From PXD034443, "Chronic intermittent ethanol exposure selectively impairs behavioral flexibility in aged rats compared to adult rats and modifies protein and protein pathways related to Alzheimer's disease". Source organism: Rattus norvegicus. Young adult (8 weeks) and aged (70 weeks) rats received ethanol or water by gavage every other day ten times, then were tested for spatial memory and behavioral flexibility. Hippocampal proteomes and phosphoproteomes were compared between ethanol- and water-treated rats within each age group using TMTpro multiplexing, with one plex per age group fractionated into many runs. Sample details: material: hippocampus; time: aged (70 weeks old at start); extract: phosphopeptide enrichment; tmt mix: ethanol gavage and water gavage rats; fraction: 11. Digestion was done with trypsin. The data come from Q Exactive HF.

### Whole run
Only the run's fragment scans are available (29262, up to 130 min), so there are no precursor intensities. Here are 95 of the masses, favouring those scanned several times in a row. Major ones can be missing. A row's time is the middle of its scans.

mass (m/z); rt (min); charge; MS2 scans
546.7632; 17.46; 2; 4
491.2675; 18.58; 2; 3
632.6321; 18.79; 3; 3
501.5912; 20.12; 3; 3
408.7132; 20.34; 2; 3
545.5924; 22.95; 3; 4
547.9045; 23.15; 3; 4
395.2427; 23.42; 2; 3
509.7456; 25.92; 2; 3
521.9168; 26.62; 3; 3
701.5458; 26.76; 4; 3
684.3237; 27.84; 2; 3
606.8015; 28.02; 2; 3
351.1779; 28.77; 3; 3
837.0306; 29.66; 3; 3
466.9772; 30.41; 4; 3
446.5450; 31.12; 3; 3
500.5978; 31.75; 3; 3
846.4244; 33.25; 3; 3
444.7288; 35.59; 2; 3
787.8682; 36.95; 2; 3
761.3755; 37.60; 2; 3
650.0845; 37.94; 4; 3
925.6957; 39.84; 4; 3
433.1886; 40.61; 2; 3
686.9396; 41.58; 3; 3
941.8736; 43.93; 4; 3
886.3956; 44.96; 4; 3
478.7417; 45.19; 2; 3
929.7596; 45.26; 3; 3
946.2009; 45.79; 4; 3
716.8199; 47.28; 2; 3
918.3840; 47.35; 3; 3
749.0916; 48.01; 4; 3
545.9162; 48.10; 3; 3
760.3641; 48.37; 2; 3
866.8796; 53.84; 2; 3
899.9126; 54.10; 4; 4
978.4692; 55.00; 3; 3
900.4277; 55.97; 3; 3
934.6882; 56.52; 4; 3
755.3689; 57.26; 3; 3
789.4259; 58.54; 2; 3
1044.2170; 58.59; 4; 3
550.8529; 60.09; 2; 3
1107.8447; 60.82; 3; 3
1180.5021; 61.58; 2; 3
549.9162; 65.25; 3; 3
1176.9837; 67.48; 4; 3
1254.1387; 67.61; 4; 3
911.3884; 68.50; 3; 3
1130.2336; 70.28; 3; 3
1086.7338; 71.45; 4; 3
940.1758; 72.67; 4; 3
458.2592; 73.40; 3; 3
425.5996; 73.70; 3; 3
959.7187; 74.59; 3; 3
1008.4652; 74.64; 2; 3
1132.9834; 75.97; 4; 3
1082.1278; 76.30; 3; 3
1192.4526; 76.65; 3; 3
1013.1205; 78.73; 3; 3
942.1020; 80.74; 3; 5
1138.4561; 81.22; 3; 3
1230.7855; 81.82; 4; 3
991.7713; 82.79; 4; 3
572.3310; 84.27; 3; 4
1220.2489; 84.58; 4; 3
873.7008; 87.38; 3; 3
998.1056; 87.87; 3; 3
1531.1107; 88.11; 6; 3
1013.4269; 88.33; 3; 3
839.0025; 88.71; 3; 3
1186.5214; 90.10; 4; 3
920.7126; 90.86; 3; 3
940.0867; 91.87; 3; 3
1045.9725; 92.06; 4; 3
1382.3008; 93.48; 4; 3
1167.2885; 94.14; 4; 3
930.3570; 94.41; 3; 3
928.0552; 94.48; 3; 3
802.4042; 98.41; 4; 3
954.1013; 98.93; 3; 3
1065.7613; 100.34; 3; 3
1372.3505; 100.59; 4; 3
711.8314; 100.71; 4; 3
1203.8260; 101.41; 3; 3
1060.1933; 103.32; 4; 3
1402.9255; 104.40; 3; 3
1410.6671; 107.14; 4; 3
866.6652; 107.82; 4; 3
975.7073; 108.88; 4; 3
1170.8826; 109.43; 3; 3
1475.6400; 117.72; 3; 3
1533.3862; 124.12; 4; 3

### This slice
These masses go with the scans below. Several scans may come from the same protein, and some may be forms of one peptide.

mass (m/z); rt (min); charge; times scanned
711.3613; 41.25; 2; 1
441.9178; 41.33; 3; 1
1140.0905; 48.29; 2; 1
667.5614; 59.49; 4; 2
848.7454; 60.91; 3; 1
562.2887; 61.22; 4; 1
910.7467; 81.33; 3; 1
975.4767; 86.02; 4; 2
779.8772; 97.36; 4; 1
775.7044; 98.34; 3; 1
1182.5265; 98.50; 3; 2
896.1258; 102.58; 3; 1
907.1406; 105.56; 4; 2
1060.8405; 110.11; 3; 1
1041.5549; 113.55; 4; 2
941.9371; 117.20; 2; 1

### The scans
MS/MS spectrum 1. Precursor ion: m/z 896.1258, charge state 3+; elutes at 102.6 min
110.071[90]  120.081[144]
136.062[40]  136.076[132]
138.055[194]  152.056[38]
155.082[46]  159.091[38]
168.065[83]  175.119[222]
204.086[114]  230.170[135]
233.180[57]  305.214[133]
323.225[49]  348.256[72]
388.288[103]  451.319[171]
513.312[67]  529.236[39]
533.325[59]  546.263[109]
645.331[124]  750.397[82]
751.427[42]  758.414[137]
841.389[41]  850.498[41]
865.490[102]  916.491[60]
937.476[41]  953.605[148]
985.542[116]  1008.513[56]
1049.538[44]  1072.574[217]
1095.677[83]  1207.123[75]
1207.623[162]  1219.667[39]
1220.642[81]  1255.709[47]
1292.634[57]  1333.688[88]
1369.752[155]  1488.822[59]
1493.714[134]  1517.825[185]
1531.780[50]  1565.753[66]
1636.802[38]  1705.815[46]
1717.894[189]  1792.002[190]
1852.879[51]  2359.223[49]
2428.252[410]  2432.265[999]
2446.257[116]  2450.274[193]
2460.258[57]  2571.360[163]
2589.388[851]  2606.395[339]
Proposed peptides:
#1 [+304.2071]-K[+304.2071]FS[+79.9663]AAC[+57.0215]NFSNILVNQER 99%
Protein: Endonuclease/exonuclease/phosphatase family domain-containing protein 1 (Eepd1, Q5XI74)
Matched peaks:
* 175.119 = y1
* 546.263 = y4
* 645.331 = y5
* 758.414 = y6
* 985.542 = y8
* 1072.574 = y9
* 1333.688 = y11
* 1493.714 = y12
* 529.236 = y4-17
* 953.605 = b3-98
* 1095.677 = b5-98
* 1255.709 = b6-98
* 1369.752 = b7-98
* 1717.894 = b10-98
* 120.081 = immonium F
* 305.214 = intact tag

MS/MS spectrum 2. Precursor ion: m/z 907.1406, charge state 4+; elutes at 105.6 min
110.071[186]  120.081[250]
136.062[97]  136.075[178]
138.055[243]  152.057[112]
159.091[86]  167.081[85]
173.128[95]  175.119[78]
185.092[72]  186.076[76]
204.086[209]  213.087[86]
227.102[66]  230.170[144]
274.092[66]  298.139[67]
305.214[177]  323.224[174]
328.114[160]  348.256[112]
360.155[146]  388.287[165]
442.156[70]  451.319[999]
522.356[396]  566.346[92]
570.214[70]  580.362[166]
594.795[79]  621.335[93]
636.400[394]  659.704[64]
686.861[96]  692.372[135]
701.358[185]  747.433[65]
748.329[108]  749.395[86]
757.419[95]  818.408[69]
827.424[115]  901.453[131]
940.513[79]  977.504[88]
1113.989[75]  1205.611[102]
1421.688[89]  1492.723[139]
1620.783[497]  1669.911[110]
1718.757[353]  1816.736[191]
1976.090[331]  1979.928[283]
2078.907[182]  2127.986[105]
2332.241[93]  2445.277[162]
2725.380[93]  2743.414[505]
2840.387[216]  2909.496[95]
Proposed peptides: unknown

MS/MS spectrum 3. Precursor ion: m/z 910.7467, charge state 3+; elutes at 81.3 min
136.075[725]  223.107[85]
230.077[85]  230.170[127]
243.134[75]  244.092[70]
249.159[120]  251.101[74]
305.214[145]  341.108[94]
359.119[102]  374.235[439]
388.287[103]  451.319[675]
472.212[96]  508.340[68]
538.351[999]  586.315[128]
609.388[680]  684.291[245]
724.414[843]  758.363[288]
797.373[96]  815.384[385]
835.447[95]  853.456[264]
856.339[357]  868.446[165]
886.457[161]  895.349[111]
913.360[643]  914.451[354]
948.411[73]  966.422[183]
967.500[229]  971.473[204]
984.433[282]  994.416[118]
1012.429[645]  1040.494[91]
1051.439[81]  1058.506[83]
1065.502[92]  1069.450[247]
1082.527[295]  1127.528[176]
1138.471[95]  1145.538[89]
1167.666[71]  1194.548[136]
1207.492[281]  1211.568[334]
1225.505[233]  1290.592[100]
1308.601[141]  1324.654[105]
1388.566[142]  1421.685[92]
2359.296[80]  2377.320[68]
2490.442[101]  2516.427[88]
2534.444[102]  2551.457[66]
Proposed peptides:
#1 [+304.2071]-S[+79.9663]PDGDGVGSSYIEDNEDASK[+304.2071] 99%
Protein: F-box only protein 9 (Fbxo9, Q5U2X1)
Matched peaks:
* 451.319 = y1
* 538.351 = y2
* 609.388 = y3
* 724.414 = y4
* 853.456 = y5
* 967.500 = y6
* 1082.527 = y7
* 1211.568 = y8
* 1324.654 = y9
* 472.212 = b1
* 684.291 = b3
* 856.339 = b5
* 913.360 = b6
* 1012.429 = b7
* 1069.450 = b8
* 835.447 = y5-18
* 1065.502 = y7-17
* 1194.548 = y8-17
* 586.315 = b3-98
* 758.363 = b5-98
* 815.384 = b6-98
* 895.349 = b6-18
* 914.451 = b7-98
* 994.416 = b7-18
* 971.473 = b8-98
* 1051.439 = b8-18
* 1058.506 = b9-98
* 1138.471 = b9-18
* 1145.538 = b10-98
* 1225.505 = b10-18
* 1308.601 = b11-98
* 1388.566 = b11-18
* 1421.685 = b12-98
* 984.433 = a7
* 223.107 = int. SY-28
* 230.077 = int. DN
* 243.134 = int. IE
* 244.092 = int. NE
* 251.101 = int. SY
* 341.108 = int. EDN-18
* 359.119 = int. EDN
* 136.075 = immonium Y
* 305.214 = intact tag

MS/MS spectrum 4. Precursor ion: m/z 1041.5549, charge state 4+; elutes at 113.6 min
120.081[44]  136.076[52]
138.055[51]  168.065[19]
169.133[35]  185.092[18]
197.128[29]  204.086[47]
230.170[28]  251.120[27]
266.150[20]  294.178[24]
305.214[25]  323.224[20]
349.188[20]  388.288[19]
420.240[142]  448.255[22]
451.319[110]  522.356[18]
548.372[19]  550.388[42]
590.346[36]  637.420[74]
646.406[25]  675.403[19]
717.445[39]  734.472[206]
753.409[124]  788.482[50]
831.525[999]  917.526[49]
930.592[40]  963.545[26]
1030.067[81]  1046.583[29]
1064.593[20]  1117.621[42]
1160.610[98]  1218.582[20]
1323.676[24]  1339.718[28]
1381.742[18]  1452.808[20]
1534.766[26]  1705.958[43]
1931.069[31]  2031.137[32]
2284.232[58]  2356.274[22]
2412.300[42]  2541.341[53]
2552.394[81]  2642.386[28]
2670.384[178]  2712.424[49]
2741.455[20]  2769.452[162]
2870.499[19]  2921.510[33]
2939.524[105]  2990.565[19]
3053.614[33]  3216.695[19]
Proposed peptides:
#1 [+304.2071]-N[+0.9840]GIYPLTAFGLPRPQQPQQEEVT[+79.9663]SPVVPPSVK[+304.2071] 90%
Protein: Nuclear receptor-binding protein (Nrbp1, A0A8I6GAD6)
Matched peaks:
* 451.319 = y1
* 550.388 = y2
* 637.420 = y3
* 734.472 = y4
* 831.525 = y5
* 930.592 = y6
* 420.240 = b1
* 590.346 = b3
* 753.409 = b4
* 963.545 = b6
* 1064.593 = b7
* 1339.718 = b10
* 1452.808 = b11
* 1705.958 = b13
* 1931.069 = b15
* 1030.067 = b16(2+)
* 2284.232 = b18
* 2412.300 = b19
* 2541.341 = b20
* 2670.384 = b21
* 2769.452 = b22
* 717.445 = y4-17
* 1046.583 = b7-18
* 1117.621 = b8-18
* 2939.524 = b24-98
* 2642.386 = a21
* 2741.455 = a22
* 169.133 = int. PV-28
* 185.092 = int. SP
* 197.128 = int. PV
* 120.081 = immonium F
* 136.076 = immonium Y
* 305.214 = intact tag

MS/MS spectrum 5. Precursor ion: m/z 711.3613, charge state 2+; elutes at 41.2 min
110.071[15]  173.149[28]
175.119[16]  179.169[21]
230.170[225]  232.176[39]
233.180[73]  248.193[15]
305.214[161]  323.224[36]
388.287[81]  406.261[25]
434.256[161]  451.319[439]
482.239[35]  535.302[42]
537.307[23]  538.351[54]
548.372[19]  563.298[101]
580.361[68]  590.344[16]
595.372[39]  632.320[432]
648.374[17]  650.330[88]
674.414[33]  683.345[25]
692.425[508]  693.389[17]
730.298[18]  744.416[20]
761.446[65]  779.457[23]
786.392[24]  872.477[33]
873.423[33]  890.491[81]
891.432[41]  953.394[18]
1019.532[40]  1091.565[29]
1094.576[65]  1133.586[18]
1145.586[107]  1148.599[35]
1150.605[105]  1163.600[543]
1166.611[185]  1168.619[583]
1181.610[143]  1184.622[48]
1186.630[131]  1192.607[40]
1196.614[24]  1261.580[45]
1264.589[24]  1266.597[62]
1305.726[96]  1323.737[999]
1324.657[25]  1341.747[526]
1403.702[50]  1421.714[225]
Proposed peptides:
#1 [+304.2071]-EES[+79.9663]PGSK[+304.2071] 99%
Protein: Family with sequence similarity 171, member B (Fam171b, D3ZTG3)
Matched peaks:
* 451.319 = y1
* 538.351 = y2
* 595.372 = y3
* 692.425 = y4
* 434.256 = b1
* 563.298 = b2
* 730.298 = b3
* 674.414 = y4-18
* 761.446 = y5-98
* 890.491 = y6-98
* 632.320 = b3-98
* 786.392 = b5-98
* 873.423 = b6-98
* 953.394 = b6-18
* 406.261 = a1
* 535.302 = a2
* 1421.714 = precursor
* 305.214 = intact tag

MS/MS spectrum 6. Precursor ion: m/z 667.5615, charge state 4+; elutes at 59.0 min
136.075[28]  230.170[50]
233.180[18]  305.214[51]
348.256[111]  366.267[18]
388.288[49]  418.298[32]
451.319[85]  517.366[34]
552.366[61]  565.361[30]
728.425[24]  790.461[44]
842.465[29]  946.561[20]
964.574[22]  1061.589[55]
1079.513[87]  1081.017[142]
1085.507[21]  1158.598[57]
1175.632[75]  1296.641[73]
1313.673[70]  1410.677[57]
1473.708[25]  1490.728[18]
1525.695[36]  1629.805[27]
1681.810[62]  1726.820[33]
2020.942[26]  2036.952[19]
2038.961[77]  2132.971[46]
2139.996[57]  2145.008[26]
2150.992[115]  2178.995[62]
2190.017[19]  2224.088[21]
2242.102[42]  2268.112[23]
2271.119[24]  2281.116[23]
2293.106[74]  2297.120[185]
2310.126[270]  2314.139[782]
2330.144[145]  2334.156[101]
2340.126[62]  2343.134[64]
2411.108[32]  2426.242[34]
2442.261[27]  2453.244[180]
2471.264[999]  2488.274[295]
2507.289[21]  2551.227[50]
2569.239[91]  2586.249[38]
Proposed peptides:
#1 [+304.2071]-LVTGDRN[+0.9840]NS[+79.9663]S[+79.9663]C[+57.0215]RNYNK[+304.2071] 80%
#2 [+304.2071]-LVTGDRNN[+0.9840]S[+79.9663]S[+79.9663]C[+57.0215]RNYNK[+304.2071] 5%
Protein: Gap junction alpha-1 protein (Gja1, P08050)
Matched peaks under the best match:
* 451.319 = y1
* 565.361 = y2
* 728.425 = y3
* 842.465 = y4
* 1158.598 = y6
* 418.298 = b1
* 517.366 = b2
* 790.461 = b5
* 946.561 = b6
* 1061.589 = b7
* 1175.632 = b8
* 136.075 = immonium Y
* 305.214 = intact tag

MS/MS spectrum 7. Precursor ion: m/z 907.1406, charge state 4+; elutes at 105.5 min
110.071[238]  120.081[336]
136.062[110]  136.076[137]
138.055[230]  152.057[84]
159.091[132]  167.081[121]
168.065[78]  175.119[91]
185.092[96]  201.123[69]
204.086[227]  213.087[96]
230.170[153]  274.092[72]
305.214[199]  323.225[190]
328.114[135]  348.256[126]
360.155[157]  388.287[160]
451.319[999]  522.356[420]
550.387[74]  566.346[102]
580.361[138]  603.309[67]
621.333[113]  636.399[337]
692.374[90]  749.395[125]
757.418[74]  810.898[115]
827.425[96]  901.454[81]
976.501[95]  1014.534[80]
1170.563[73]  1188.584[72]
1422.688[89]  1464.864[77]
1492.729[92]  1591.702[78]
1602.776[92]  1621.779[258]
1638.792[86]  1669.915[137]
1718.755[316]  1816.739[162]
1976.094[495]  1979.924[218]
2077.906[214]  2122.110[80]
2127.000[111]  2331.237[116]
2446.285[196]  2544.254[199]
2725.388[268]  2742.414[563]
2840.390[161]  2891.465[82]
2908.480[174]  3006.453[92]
Proposed peptides:
#1 [+304.2071]-MGQAGS[+79.9663]TIS[+79.9663]NS[+79.9663]HAQPFDFPDDNQNAK[+304.2071] 25%
#2 [+304.2071]-MGQAGS[+79.9663]T[+79.9663]ISNS[+79.9663]HAQPFDFPDDNQNAK[+304.2071] 25%
#3 [+304.2071]-MGQAGS[+79.9663]T[+79.9663]IS[+79.9663]NSHAQPFDFPDDNQNAK[+304.2071] 20%
#4 [+304.2071]-MGQAGST[+79.9663]IS[+79.9663]NS[+79.9663]HAQPFDFPDDNQNAK[+304.2071] 15%
The fragments leave the site open.
Protein: Gap junction alpha-1 protein (Gja1, P08050)
Matched peaks under the best match:
* 451.319 = y1
* 522.356 = y2
* 636.399 = y3
* 603.309 = y8(2+)
* 621.333 = b3
* 692.374 = b4
* 749.395 = b5
* 976.501 = y6-17
* 1188.584 = y8-17
* 1816.739 = b14-98
* 328.114 = int. PDD
* 360.155 = int. PFD
* 110.071 = immonium H
* 120.081 = immonium F
* 305.214 = intact tag

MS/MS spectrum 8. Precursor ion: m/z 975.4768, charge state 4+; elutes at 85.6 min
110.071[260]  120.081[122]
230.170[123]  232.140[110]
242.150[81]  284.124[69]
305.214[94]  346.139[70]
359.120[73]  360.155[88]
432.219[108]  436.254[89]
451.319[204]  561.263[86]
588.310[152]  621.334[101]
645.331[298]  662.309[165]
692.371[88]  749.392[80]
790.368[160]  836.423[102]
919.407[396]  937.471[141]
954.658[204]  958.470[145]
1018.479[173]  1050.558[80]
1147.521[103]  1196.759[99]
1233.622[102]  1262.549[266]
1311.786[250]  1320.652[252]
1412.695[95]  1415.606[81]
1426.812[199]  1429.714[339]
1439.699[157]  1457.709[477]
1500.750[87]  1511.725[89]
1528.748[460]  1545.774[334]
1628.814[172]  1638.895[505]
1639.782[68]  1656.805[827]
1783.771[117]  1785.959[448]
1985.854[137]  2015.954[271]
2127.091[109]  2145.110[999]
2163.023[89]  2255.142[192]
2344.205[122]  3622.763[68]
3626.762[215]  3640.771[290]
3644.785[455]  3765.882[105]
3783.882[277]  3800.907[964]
Proposed peptides:
#1 [+304.2071]-MGQAGSTIS[+79.9663]NSHAQPFDFPDDN[+0.9840]QNAK[+304.2071]K[+304.2071] 70%
#2 [+304.2071]-MGQAGSTIS[+79.9663]NSHAQPFDFPDDNQN[+0.9840]AK[+304.2071]K[+304.2071] 15%
Protein: Gap junction alpha-1 protein (Gja1, P08050)
Matched peaks under the best match:
* 451.319 = y1
* 954.658 = y3
* 1196.759 = y5
* 1311.786 = y6
* 1426.812 = y7
* 1638.895 = y9
* 1785.959 = y10
* 2145.110 = y13
* 2344.205 = y15
* 1639.782 = y24(2+)
* 436.254 = b1
* 621.334 = b3
* 692.371 = b4
* 749.392 = b5
* 836.423 = b6
* 937.471 = b7
* 1050.558 = b8
* 2127.091 = y13-18
* 2255.142 = y14-18
* 1233.622 = b10-98
* 1320.652 = b11-98
* 1457.709 = b12-98
* 1528.748 = b13-98
* 1656.805 = b14-98
* 2015.954 = b17-98
* 2163.023 = b18-98
* 359.120 = int. DN[+0.9840]Q
* 360.155 = int. PFD
* 110.071 = immonium H
* 120.081 = immonium F
* 305.214 = intact tag

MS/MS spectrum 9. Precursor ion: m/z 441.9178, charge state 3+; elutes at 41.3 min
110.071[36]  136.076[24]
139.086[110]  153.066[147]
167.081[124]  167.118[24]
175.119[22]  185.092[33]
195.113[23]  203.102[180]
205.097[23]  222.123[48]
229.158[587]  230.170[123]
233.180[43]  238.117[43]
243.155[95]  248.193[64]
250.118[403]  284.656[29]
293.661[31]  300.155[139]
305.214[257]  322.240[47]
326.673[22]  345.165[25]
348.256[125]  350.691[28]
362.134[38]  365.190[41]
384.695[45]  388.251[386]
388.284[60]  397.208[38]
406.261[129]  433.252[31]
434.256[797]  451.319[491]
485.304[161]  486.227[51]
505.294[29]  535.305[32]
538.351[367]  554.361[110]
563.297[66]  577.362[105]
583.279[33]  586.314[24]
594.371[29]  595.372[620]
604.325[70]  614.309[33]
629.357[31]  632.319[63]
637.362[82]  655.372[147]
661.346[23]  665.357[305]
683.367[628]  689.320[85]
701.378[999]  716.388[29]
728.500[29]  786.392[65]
Against scan 5, this peptide measures about 97.98 Da lighter. Recurring here: scan 5's b1, b2, y1, y2 and y3. Moved by the same mass: that scan's b3 to 632.319.
Proposed peptides:
#1 [+304.2071]-EES[-18.0106]PGSK[+304.2071] 90%
Protein: Family with sequence similarity 171, member B (Fam171b, D3ZTG3)
Matched peaks:
* 451.319 = y1
* 538.351 = y2
* 595.372 = y3
* 434.256 = b1
* 563.297 = b2
* 632.319 = b3
* 786.392 = b5
* 577.362 = y3-18
* 614.309 = b3-18
* 406.261 = a1
* 535.305 = a2
* 604.325 = a3
* 305.214 = intact tag

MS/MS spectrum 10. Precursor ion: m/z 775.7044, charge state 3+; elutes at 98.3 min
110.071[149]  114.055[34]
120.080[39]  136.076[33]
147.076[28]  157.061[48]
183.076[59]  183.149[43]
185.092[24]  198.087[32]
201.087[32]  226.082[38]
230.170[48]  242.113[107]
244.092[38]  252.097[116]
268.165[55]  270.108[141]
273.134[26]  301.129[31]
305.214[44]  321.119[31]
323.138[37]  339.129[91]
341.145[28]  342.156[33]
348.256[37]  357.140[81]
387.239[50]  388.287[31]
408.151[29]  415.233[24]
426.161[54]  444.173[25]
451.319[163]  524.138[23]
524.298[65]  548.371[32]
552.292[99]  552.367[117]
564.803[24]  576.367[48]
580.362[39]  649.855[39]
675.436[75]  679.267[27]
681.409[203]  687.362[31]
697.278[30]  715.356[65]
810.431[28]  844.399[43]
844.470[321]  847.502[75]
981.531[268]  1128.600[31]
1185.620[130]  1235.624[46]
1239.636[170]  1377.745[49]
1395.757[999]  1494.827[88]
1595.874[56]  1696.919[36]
Proposed peptides:
#1 [+42.0106]-ASS[+79.9663]SSSTTVPLGFHYETK[+304.2071] 60%
#2 [+42.0106]-ASSS[+79.9663]SSTTVPLGFHYETK[+304.2071] 20%
#3 [+42.0106]-AS[+79.9663]SSSSTTVPLGFHYETK[+304.2071] 15%
#4 [+42.0106]-ASSSS[+79.9663]STTVPLGFHYETK[+304.2071] 5%
The fragments leave the site open.
Protein: Bcl2-like 13 (Bcl2l13, A0A8I6ABQ2)
Matched peaks under the best match:
* 451.319 = y1
* 552.367 = y2
* 681.409 = y3
* 844.470 = y4
* 981.531 = y5
* 1128.600 = y6
* 564.803 = y6(2+)
* 1185.620 = y7
* 649.855 = y8(2+)
* 1395.757 = y9
* 1494.827 = y10
* 1595.874 = y11
* 1696.919 = y12
* 114.055 = b1
* 201.087 = b2
* 1377.745 = y9-18
* 183.076 = b2-18
* 270.108 = b3-98
* 357.140 = b4-98
* 444.173 = b5-98
* 524.138 = b5-18
* 268.165 = int. PLG
* 273.134 = int. HY-28
* 301.129 = int. HY
* 342.156 = int. GFH
* 415.233 = int. PLGF
* 552.292 = int. PLGFH
* 715.356 = int. PLGFHY
* 110.071 = immonium H
* 120.080 = immonium F
* 136.076 = immonium Y
* 305.214 = intact tag

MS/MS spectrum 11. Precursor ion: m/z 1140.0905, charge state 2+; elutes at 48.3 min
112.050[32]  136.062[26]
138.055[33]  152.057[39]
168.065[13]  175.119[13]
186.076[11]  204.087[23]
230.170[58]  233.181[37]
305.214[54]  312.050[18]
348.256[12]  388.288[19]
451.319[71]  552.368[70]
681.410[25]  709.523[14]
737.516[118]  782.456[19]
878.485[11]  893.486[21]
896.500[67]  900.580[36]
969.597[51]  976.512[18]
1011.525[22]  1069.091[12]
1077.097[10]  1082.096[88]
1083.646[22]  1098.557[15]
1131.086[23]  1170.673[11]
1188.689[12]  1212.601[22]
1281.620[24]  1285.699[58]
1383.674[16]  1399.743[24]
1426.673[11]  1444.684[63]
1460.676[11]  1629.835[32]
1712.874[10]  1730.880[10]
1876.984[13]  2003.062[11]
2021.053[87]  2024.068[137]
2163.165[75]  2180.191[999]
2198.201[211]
Proposed peptides:
#1 [+304.2071]-K[+304.2071]YS[+79.9663]NSDNTETK[+304.2071] 99%
Protein: a variant or close relative of Metabotropic glycine receptor (Gpr158, D4A6L0)
Matched peaks:
* 451.319 = y1
* 552.368 = y2
* 681.410 = y3
* 782.456 = y4
* 896.500 = y5
* 1011.525 = y6
* 1098.557 = y7
* 1212.601 = y8
* 737.516 = b1
* 900.580 = b2
* 1383.674 = b6
* 878.485 = y5-18
* 1281.620 = y9-98
* 1444.684 = y10-98
* 969.597 = b3-98
* 1083.646 = b4-98
* 1170.673 = b5-98
* 1285.699 = b6-98
* 1399.743 = b7-98
* 1629.835 = b9-98
* 1730.880 = b10-98
* 709.523 = a1
* 1131.086 = precursor-18(2+)
* 305.214 = intact tag

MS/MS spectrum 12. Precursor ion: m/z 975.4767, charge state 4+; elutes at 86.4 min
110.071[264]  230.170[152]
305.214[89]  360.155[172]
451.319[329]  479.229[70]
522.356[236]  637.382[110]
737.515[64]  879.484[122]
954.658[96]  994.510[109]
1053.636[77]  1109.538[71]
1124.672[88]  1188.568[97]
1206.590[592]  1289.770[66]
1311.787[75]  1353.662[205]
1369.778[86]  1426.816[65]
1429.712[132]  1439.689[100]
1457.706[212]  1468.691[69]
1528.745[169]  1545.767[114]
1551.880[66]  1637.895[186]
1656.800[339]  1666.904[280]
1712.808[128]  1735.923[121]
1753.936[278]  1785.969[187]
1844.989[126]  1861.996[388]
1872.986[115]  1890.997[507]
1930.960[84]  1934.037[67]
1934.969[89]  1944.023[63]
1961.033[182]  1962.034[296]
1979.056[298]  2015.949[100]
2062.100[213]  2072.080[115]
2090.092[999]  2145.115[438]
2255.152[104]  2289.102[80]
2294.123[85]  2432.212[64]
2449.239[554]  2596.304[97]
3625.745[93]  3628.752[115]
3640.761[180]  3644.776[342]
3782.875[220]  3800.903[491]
Proposed peptides:
#1 [+304.2071]-MGQAGSTIS[+79.9663]NSHAQPFDFPDDNQN[+0.9840]AK[+304.2071]K[+304.2071] 45%
#2 [+304.2071]-MGQAGSTIS[+79.9663]NSHAQPFDFPDDN[+0.9840]QNAK[+304.2071]K[+304.2071] 30%
#3 [+304.2071]-MGQAGSTIS[+79.9663]NSHAQPFDFPDDNQ[+0.9840]NAK[+304.2071]K[+304.2071] 10%
Protein: Gap junction alpha-1 protein (Gja1, P08050)
Matched peaks under the best match:
* 451.319 = y1
* 954.658 = y3
* 1311.787 = y6
* 1426.816 = y7
* 1785.969 = y10
* 2145.115 = y13
* 2255.152 = y14-18
* 1457.706 = b12-98
* 1528.745 = b13-98
* 1656.800 = b14-98
* 2015.949 = b17-98
* 110.071 = immonium H
* 305.214 = intact tag

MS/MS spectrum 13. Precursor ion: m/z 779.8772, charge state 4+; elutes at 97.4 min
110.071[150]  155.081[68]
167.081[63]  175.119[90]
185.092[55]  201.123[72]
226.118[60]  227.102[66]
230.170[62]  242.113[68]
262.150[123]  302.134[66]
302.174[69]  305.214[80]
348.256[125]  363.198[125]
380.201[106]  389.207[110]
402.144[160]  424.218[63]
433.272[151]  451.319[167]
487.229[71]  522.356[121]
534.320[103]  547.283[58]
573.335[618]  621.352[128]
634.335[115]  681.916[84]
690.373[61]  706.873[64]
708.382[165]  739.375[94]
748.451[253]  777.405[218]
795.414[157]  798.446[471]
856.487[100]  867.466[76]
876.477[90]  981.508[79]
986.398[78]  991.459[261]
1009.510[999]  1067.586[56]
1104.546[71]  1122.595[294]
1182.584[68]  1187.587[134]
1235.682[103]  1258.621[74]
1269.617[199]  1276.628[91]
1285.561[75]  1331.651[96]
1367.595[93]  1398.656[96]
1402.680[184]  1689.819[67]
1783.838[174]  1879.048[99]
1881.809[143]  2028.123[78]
Proposed peptides:
#1 [+304.2071]-QTSSSVDIIPGSC[+57.0215]ISSNNS[+79.9663]PQPLTSR 99%
Protein: Metabotropic glycine receptor (Gpr158, D4A6L0)
Matched peaks:
* 175.119 = y1
* 262.150 = y2
* 363.198 = y3
* 573.335 = y5
* 798.446 = y7
* 1367.595 = y12
* 1881.809 = y17
* 433.272 = b1
* 534.320 = b2
* 621.352 = b3
* 708.382 = b4
* 795.414 = b5
* 1009.510 = b7
* 1122.595 = b8
* 1235.682 = b9
* 867.466 = y8-98
* 981.508 = y9-98
* 1182.584 = y11-98
* 1269.617 = y12-98
* 1783.838 = y17-98
* 690.373 = b4-18
* 777.405 = b5-18
* 876.477 = b6-18
* 155.081 = int. PG
* 201.123 = int. IS
* 226.118 = int. PQ
* 242.113 = int. PGS
* 302.134 = int. SVD
* 402.144 = int. PGSC[+57.0215]
* 305.214 = intact tag

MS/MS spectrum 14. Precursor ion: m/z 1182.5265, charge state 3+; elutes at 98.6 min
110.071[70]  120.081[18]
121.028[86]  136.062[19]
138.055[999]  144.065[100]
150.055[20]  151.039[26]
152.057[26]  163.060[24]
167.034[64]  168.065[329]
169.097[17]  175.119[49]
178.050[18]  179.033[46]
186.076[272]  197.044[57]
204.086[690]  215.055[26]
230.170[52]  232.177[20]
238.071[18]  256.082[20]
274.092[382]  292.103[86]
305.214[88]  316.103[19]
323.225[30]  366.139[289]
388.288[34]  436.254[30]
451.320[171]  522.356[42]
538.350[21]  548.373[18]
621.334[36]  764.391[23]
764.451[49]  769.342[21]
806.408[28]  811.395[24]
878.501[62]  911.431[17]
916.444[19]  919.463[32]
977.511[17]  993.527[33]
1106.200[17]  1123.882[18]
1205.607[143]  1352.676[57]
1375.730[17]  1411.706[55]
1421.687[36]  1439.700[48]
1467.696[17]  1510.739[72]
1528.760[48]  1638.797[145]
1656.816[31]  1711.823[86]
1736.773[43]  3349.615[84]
Proposed peptides:
#1 [+304.2071]-MGQAGS[+79.9663]TISNS[+79.9663]HAQPFDFPDDNQNAK[+304.2071] 35%
#2 [+304.2071]-MGQAGS[+79.9663]TIS[+79.9663]NSHAQPFDFPDDNQNAK[+304.2071] 25%
#3 [+304.2071]-MGQAGST[+79.9663]ISNS[+79.9663]HAQPFDFPDDNQNAK[+304.2071] 15%
#4 [+304.2071]-MGQAGSTIS[+79.9663]NS[+79.9663]HAQPFDFPDDNQNAK[+304.2071] 10%
The fragments leave the site open.
Protein: Gap junction alpha-1 protein (Gja1, P08050)
Matched peaks under the best match:
* 451.320 = y1
* 522.356 = y2
* 764.451 = y4
* 878.501 = y5
* 993.527 = y6
* 1205.607 = y8
* 1352.676 = y9
* 1467.696 = y10
* 1711.823 = y12
* 436.254 = b1
* 621.334 = b3
* 911.431 = y13-18(2+)
* 919.463 = b7-98
* 769.342 = b12-98(2+)
* 1736.773 = b14-98
* 110.071 = immonium H
* 120.081 = immonium F
* 305.214 = intact tag

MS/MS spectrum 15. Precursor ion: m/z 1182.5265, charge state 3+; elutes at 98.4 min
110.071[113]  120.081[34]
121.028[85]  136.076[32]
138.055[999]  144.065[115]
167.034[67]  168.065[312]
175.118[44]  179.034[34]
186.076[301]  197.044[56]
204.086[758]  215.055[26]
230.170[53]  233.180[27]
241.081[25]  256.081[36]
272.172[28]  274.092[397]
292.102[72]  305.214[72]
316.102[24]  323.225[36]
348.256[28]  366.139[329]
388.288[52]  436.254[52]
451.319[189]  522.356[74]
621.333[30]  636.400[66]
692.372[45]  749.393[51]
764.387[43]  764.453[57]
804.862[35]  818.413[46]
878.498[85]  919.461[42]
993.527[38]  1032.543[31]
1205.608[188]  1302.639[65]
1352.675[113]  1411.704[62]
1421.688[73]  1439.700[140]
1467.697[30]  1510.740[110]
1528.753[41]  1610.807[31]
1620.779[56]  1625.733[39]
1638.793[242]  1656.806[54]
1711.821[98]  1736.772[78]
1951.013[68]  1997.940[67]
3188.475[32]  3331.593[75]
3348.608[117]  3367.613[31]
Proposed peptides:
#1 [+304.2071]-MGQAGS[+79.9663]TISNS[+79.9663]HAQPFDFPDDNQNAK[+304.2071] 40%
#2 [+304.2071]-MGQAGS[+79.9663]TIS[+79.9663]NSHAQPFDFPDDNQNAK[+304.2071] 35%
#3 [+304.2071]-MGQAGST[+79.9663]ISNS[+79.9663]HAQPFDFPDDNQNAK[+304.2071] 10%
#4 [+304.2071]-MGQAGST[+79.9663]IS[+79.9663]NSHAQPFDFPDDNQNAK[+304.2071] 5%
The fragments leave the site open.
Protein: Gap junction alpha-1 protein (Gja1, P08050)
Matched peaks under the best match:
* 451.319 = y1
* 522.356 = y2
* 636.400 = y3
* 764.453 = y4
* 878.498 = y5
* 993.527 = y6
* 1205.608 = y8
* 1352.675 = y9
* 1467.697 = y10
* 1711.821 = y12
* 436.254 = b1
* 621.333 = b3
* 692.372 = b4
* 749.393 = b5
* 818.413 = b6-98
* 919.461 = b7-98
* 1032.543 = b8-98
* 804.862 = b13-98(2+)
* 1736.772 = b14-98
* 110.071 = immonium H
* 120.081 = immonium F
* 305.214 = intact tag

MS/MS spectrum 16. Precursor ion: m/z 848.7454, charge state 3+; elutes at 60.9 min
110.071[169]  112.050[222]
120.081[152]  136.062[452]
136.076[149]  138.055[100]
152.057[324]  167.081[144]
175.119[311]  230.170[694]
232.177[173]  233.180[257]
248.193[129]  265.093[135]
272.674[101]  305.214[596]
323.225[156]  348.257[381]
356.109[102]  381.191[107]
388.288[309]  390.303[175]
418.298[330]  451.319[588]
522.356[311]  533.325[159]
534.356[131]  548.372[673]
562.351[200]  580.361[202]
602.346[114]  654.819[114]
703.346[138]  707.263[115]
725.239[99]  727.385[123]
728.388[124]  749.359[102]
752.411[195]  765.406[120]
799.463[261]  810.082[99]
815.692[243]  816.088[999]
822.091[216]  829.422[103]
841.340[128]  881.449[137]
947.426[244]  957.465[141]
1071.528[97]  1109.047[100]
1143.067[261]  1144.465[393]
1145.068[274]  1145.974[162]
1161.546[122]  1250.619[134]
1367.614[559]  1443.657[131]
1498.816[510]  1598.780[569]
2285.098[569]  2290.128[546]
Proposed peptides:
#1 [+304.2071]-IDS[+79.9663]DDDGEK[+304.2071]EGDEK[+304.2071] 99%
Protein: Protein IWS1 homolog (Iws1, Q3SWT4)
Matched peaks:
* 451.319 = y1
* 580.361 = y2
* 752.411 = y4
* 881.449 = y5
* 418.298 = b1
* 533.325 = b2
* 562.351 = y2-18
* 957.465 = y12-98(2+)
* 602.346 = b3-98
* 947.426 = b6-98
* 390.303 = a1
* 816.088 = precursor-98(3+)
* 305.214 = intact tag

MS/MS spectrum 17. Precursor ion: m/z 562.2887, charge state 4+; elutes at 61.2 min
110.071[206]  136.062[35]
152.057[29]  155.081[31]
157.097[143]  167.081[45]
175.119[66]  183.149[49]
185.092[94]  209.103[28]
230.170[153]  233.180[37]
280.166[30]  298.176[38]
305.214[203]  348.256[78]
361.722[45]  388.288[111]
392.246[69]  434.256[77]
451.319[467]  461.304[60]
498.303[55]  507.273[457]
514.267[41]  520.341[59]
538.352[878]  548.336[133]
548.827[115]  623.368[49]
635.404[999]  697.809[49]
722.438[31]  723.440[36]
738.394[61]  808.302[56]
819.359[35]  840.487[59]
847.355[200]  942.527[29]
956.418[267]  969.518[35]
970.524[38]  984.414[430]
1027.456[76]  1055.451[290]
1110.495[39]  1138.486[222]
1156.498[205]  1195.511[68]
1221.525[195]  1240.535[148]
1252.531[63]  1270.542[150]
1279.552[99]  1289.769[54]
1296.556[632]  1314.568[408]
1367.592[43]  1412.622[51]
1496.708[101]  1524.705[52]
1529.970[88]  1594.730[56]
Proposed peptides:
#1 [+304.2071]-SDPY[+79.9663]HATTGPLSPSK[+304.2071] 99%
Protein: Gap junction alpha-1 protein (Gja1, P08050)
Matched peaks:
* 451.319 = y1
* 538.352 = y2
* 635.404 = y3
* 722.438 = y4
* 361.722 = y4(2+)
* 392.246 = b1
* 507.273 = b2
* 847.355 = b4
* 984.414 = b5
* 1055.451 = b6
* 1156.498 = b7
* 1314.568 = b9
* 1524.705 = b11
* 520.341 = y2-18
* 1138.486 = b7-18
* 1296.556 = b9-18
* 819.359 = a4
* 956.418 = a5
* 1027.456 = a6
* 1496.708 = a11
* 155.081 = int. GP
* 157.097 = int. SP-28
* 167.081 = int. SP-18
* 185.092 = int. SP
* 209.103 = int. HA
* 280.166 = int. PLS-18
* 298.176 = int. PLS
* 110.071 = immonium H
* 305.214 = intact tag

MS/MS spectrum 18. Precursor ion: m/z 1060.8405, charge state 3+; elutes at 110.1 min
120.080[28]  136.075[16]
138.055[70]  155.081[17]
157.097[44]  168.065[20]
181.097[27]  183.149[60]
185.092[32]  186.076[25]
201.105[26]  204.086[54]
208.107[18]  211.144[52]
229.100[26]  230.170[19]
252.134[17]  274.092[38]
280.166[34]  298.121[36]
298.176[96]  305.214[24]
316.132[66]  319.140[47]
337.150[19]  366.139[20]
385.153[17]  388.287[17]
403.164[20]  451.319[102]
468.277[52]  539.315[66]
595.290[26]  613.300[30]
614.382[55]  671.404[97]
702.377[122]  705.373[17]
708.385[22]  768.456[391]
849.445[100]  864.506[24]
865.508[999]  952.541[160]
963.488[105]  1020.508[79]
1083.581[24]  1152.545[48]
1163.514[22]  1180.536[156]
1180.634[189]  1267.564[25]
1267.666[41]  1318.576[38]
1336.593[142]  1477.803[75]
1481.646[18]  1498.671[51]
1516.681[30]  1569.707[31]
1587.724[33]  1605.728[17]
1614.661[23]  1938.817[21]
Proposed peptides:
#1 [+304.2071]-YAYFNGC[+57.0215]SS[+79.9663]PTAPLSPMSPPGYK[+304.2071] 95%
Protein: Gap junction alpha-1 protein (Gja1, P08050)
Matched peaks:
* 451.319 = y1
* 614.382 = y2
* 671.404 = y3
* 768.456 = y4
* 865.508 = y5
* 952.541 = y6
* 1083.581 = y7
* 1180.634 = y8
* 1267.666 = y9
* 1477.803 = y11
* 468.277 = b1
* 539.315 = b2
* 702.377 = b3
* 849.445 = b4
* 963.488 = b5
* 1020.508 = b6
* 1180.536 = b7
* 1267.564 = b8
* 1163.514 = b7-17
* 1336.593 = b9-98
* 1614.661 = b11-18
* 1605.728 = b12-98
* 1152.545 = a7
* 155.081 = int. PG
* 157.097 = int. SP-28
* 183.149 = int. PL-28
* 185.092 = int. SP
* 201.105 = int. PM-28
* 211.144 = int. PL
* 229.100 = int. PM
* 252.134 = int. PPG
* 280.166 = int. PLS-18
* 298.121 = int. SPM-18
* 298.176 = int. PLS
* 316.132 = int. SPM
* 319.140 = int. FNG
* 403.164 = int. SPMS
* 613.300 = int. PLSPMS
* 120.080 = immonium F
* 136.075 = immonium Y
* 305.214 = intact tag

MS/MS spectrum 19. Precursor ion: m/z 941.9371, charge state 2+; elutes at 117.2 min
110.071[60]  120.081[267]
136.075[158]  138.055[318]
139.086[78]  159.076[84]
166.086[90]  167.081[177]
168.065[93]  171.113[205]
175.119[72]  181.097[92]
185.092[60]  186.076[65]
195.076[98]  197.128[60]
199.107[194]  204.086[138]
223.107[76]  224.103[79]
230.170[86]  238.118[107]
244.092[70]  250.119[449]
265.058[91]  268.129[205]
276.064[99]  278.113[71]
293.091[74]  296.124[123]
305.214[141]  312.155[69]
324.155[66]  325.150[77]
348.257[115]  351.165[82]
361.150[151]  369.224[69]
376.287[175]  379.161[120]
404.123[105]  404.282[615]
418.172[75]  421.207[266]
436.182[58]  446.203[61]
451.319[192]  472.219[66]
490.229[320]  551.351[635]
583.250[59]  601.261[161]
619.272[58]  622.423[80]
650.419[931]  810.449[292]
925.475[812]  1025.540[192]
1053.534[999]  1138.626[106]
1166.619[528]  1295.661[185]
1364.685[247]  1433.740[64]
Proposed peptides:
#1 [+304.2071]-VFVC[+57.0215]DQLES[+79.9663]PTGF 99%
Protein: Calmin (Clmn, A0A8I5ZQ75)
Matched peaks:
* 166.086 = y1
* 223.107 = y2
* 324.155 = y3
* 421.207 = y4
* 404.282 = b1
* 551.351 = b2
* 650.419 = b3
* 810.449 = b4
* 925.475 = b5
* 1053.534 = b6
* 1166.619 = b7
* 1295.661 = b8
* 490.229 = y5-98
* 619.272 = y6-98
* 1364.685 = b9-98
* 376.287 = a1
* 622.423 = a3
* 1025.540 = a6
* 1138.626 = a7
* 159.076 = int. TG
* 171.113 = int. PT-28
* 181.097 = int. PT-18
* 199.107 = int. PT
* 244.092 = int. DQ
* 265.058 = int. S[+79.9663]P
* 276.064 = int. C[+57.0215]D
* 404.123 = int. C[+57.0215]DQ
* 120.081 = immonium F
* 305.214 = intact tag

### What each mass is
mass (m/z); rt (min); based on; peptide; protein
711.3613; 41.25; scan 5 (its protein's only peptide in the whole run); [+304.2071]-EES[+79.9663]PGSK[+304.2071]; Fam171b (rests on one peptide)
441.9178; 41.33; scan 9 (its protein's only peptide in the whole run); [+304.2071]-EES[-18.0106]PGSK[+304.2071]; Fam171b (rests on one peptide)
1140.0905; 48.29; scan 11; [+304.2071]-K[+304.2071]YS[+79.9663]NSDNTETK[+304.2071]; a variant or close relative of Gpr158
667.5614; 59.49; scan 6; [+304.2071]-LVTGDRN[+0.9840]NS[+79.9663]S[+79.9663]C[+57.0215]RNYNK[+304.2071] (uncertain); Gja1
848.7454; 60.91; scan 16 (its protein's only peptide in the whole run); [+304.2071]-IDS[+79.9663]DDDGEK[+304.2071]EGDEK[+304.2071]; Iws1 (rests on one peptide)
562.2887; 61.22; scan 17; [+304.2071]-SDPY[+79.9663]HATTGPLSPSK[+304.2071]; Gja1
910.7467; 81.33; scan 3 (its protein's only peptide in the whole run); [+304.2071]-S[+79.9663]PDGDGVGSSYIEDNEDASK[+304.2071]; Fbxo9 (rests on one peptide)
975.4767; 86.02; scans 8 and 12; [+304.2071]-MGQAGSTIS[+79.9663]NSHAQPFDFPDDN[+0.9840]QNAK[+304.2071]K[+304.2071] (uncertain); Gja1
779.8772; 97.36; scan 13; [+304.2071]-QTSSSVDIIPGSC[+57.0215]ISSNNS[+79.9663]PQPLTSR; Gpr158
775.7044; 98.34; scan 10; [+42.0106]-ASS[+79.9663]SSSTTVPLGFHYETK[+304.2071] (site uncertain); Bcl2l13
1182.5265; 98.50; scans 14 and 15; [+304.2071]-MGQAGS[+79.9663]TISNS[+79.9663]HAQPFDFPDDNQNAK[+304.2071] (site uncertain); Gja1
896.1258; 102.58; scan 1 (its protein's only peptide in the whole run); [+304.2071]-K[+304.2071]FS[+79.9663]AAC[+57.0215]NFSNILVNQER; Eepd1 (rests on one peptide)
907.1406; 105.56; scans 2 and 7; [+304.2071]-MGQAGS[+79.9663]TIS[+79.9663]NS[+79.9663]HAQPFDFPDDNQNAK[+304.2071] (site uncertain); Gja1
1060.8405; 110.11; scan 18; [+304.2071]-YAYFNGC[+57.0215]SS[+79.9663]PTAPLSPMSPPGYK[+304.2071]; Gja1
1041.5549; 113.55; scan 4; [+304.2071]-N[+0.9840]GIYPLTAFGLPRPQQPQQEEVT[+79.9663]SPVVPPSVK[+304.2071]; Nrbp1
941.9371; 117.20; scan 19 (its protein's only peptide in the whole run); [+304.2071]-VFVC[+57.0215]DQLES[+79.9663]PTGF; Clmn (rests on one peptide)

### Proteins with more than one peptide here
- Scans 6, 7, 8, 12, 14, 15, 17 and 18: 5 peptides of Gap junction alpha-1 protein (Gja1, P08050). These scans cover residues 244-258, 265-303 and 320-346 of its 382 residues.
- Scans 11 and 13: 2 peptides of Metabotropic glycine receptor (Gpr158, D4A6L0) or of its close relatives.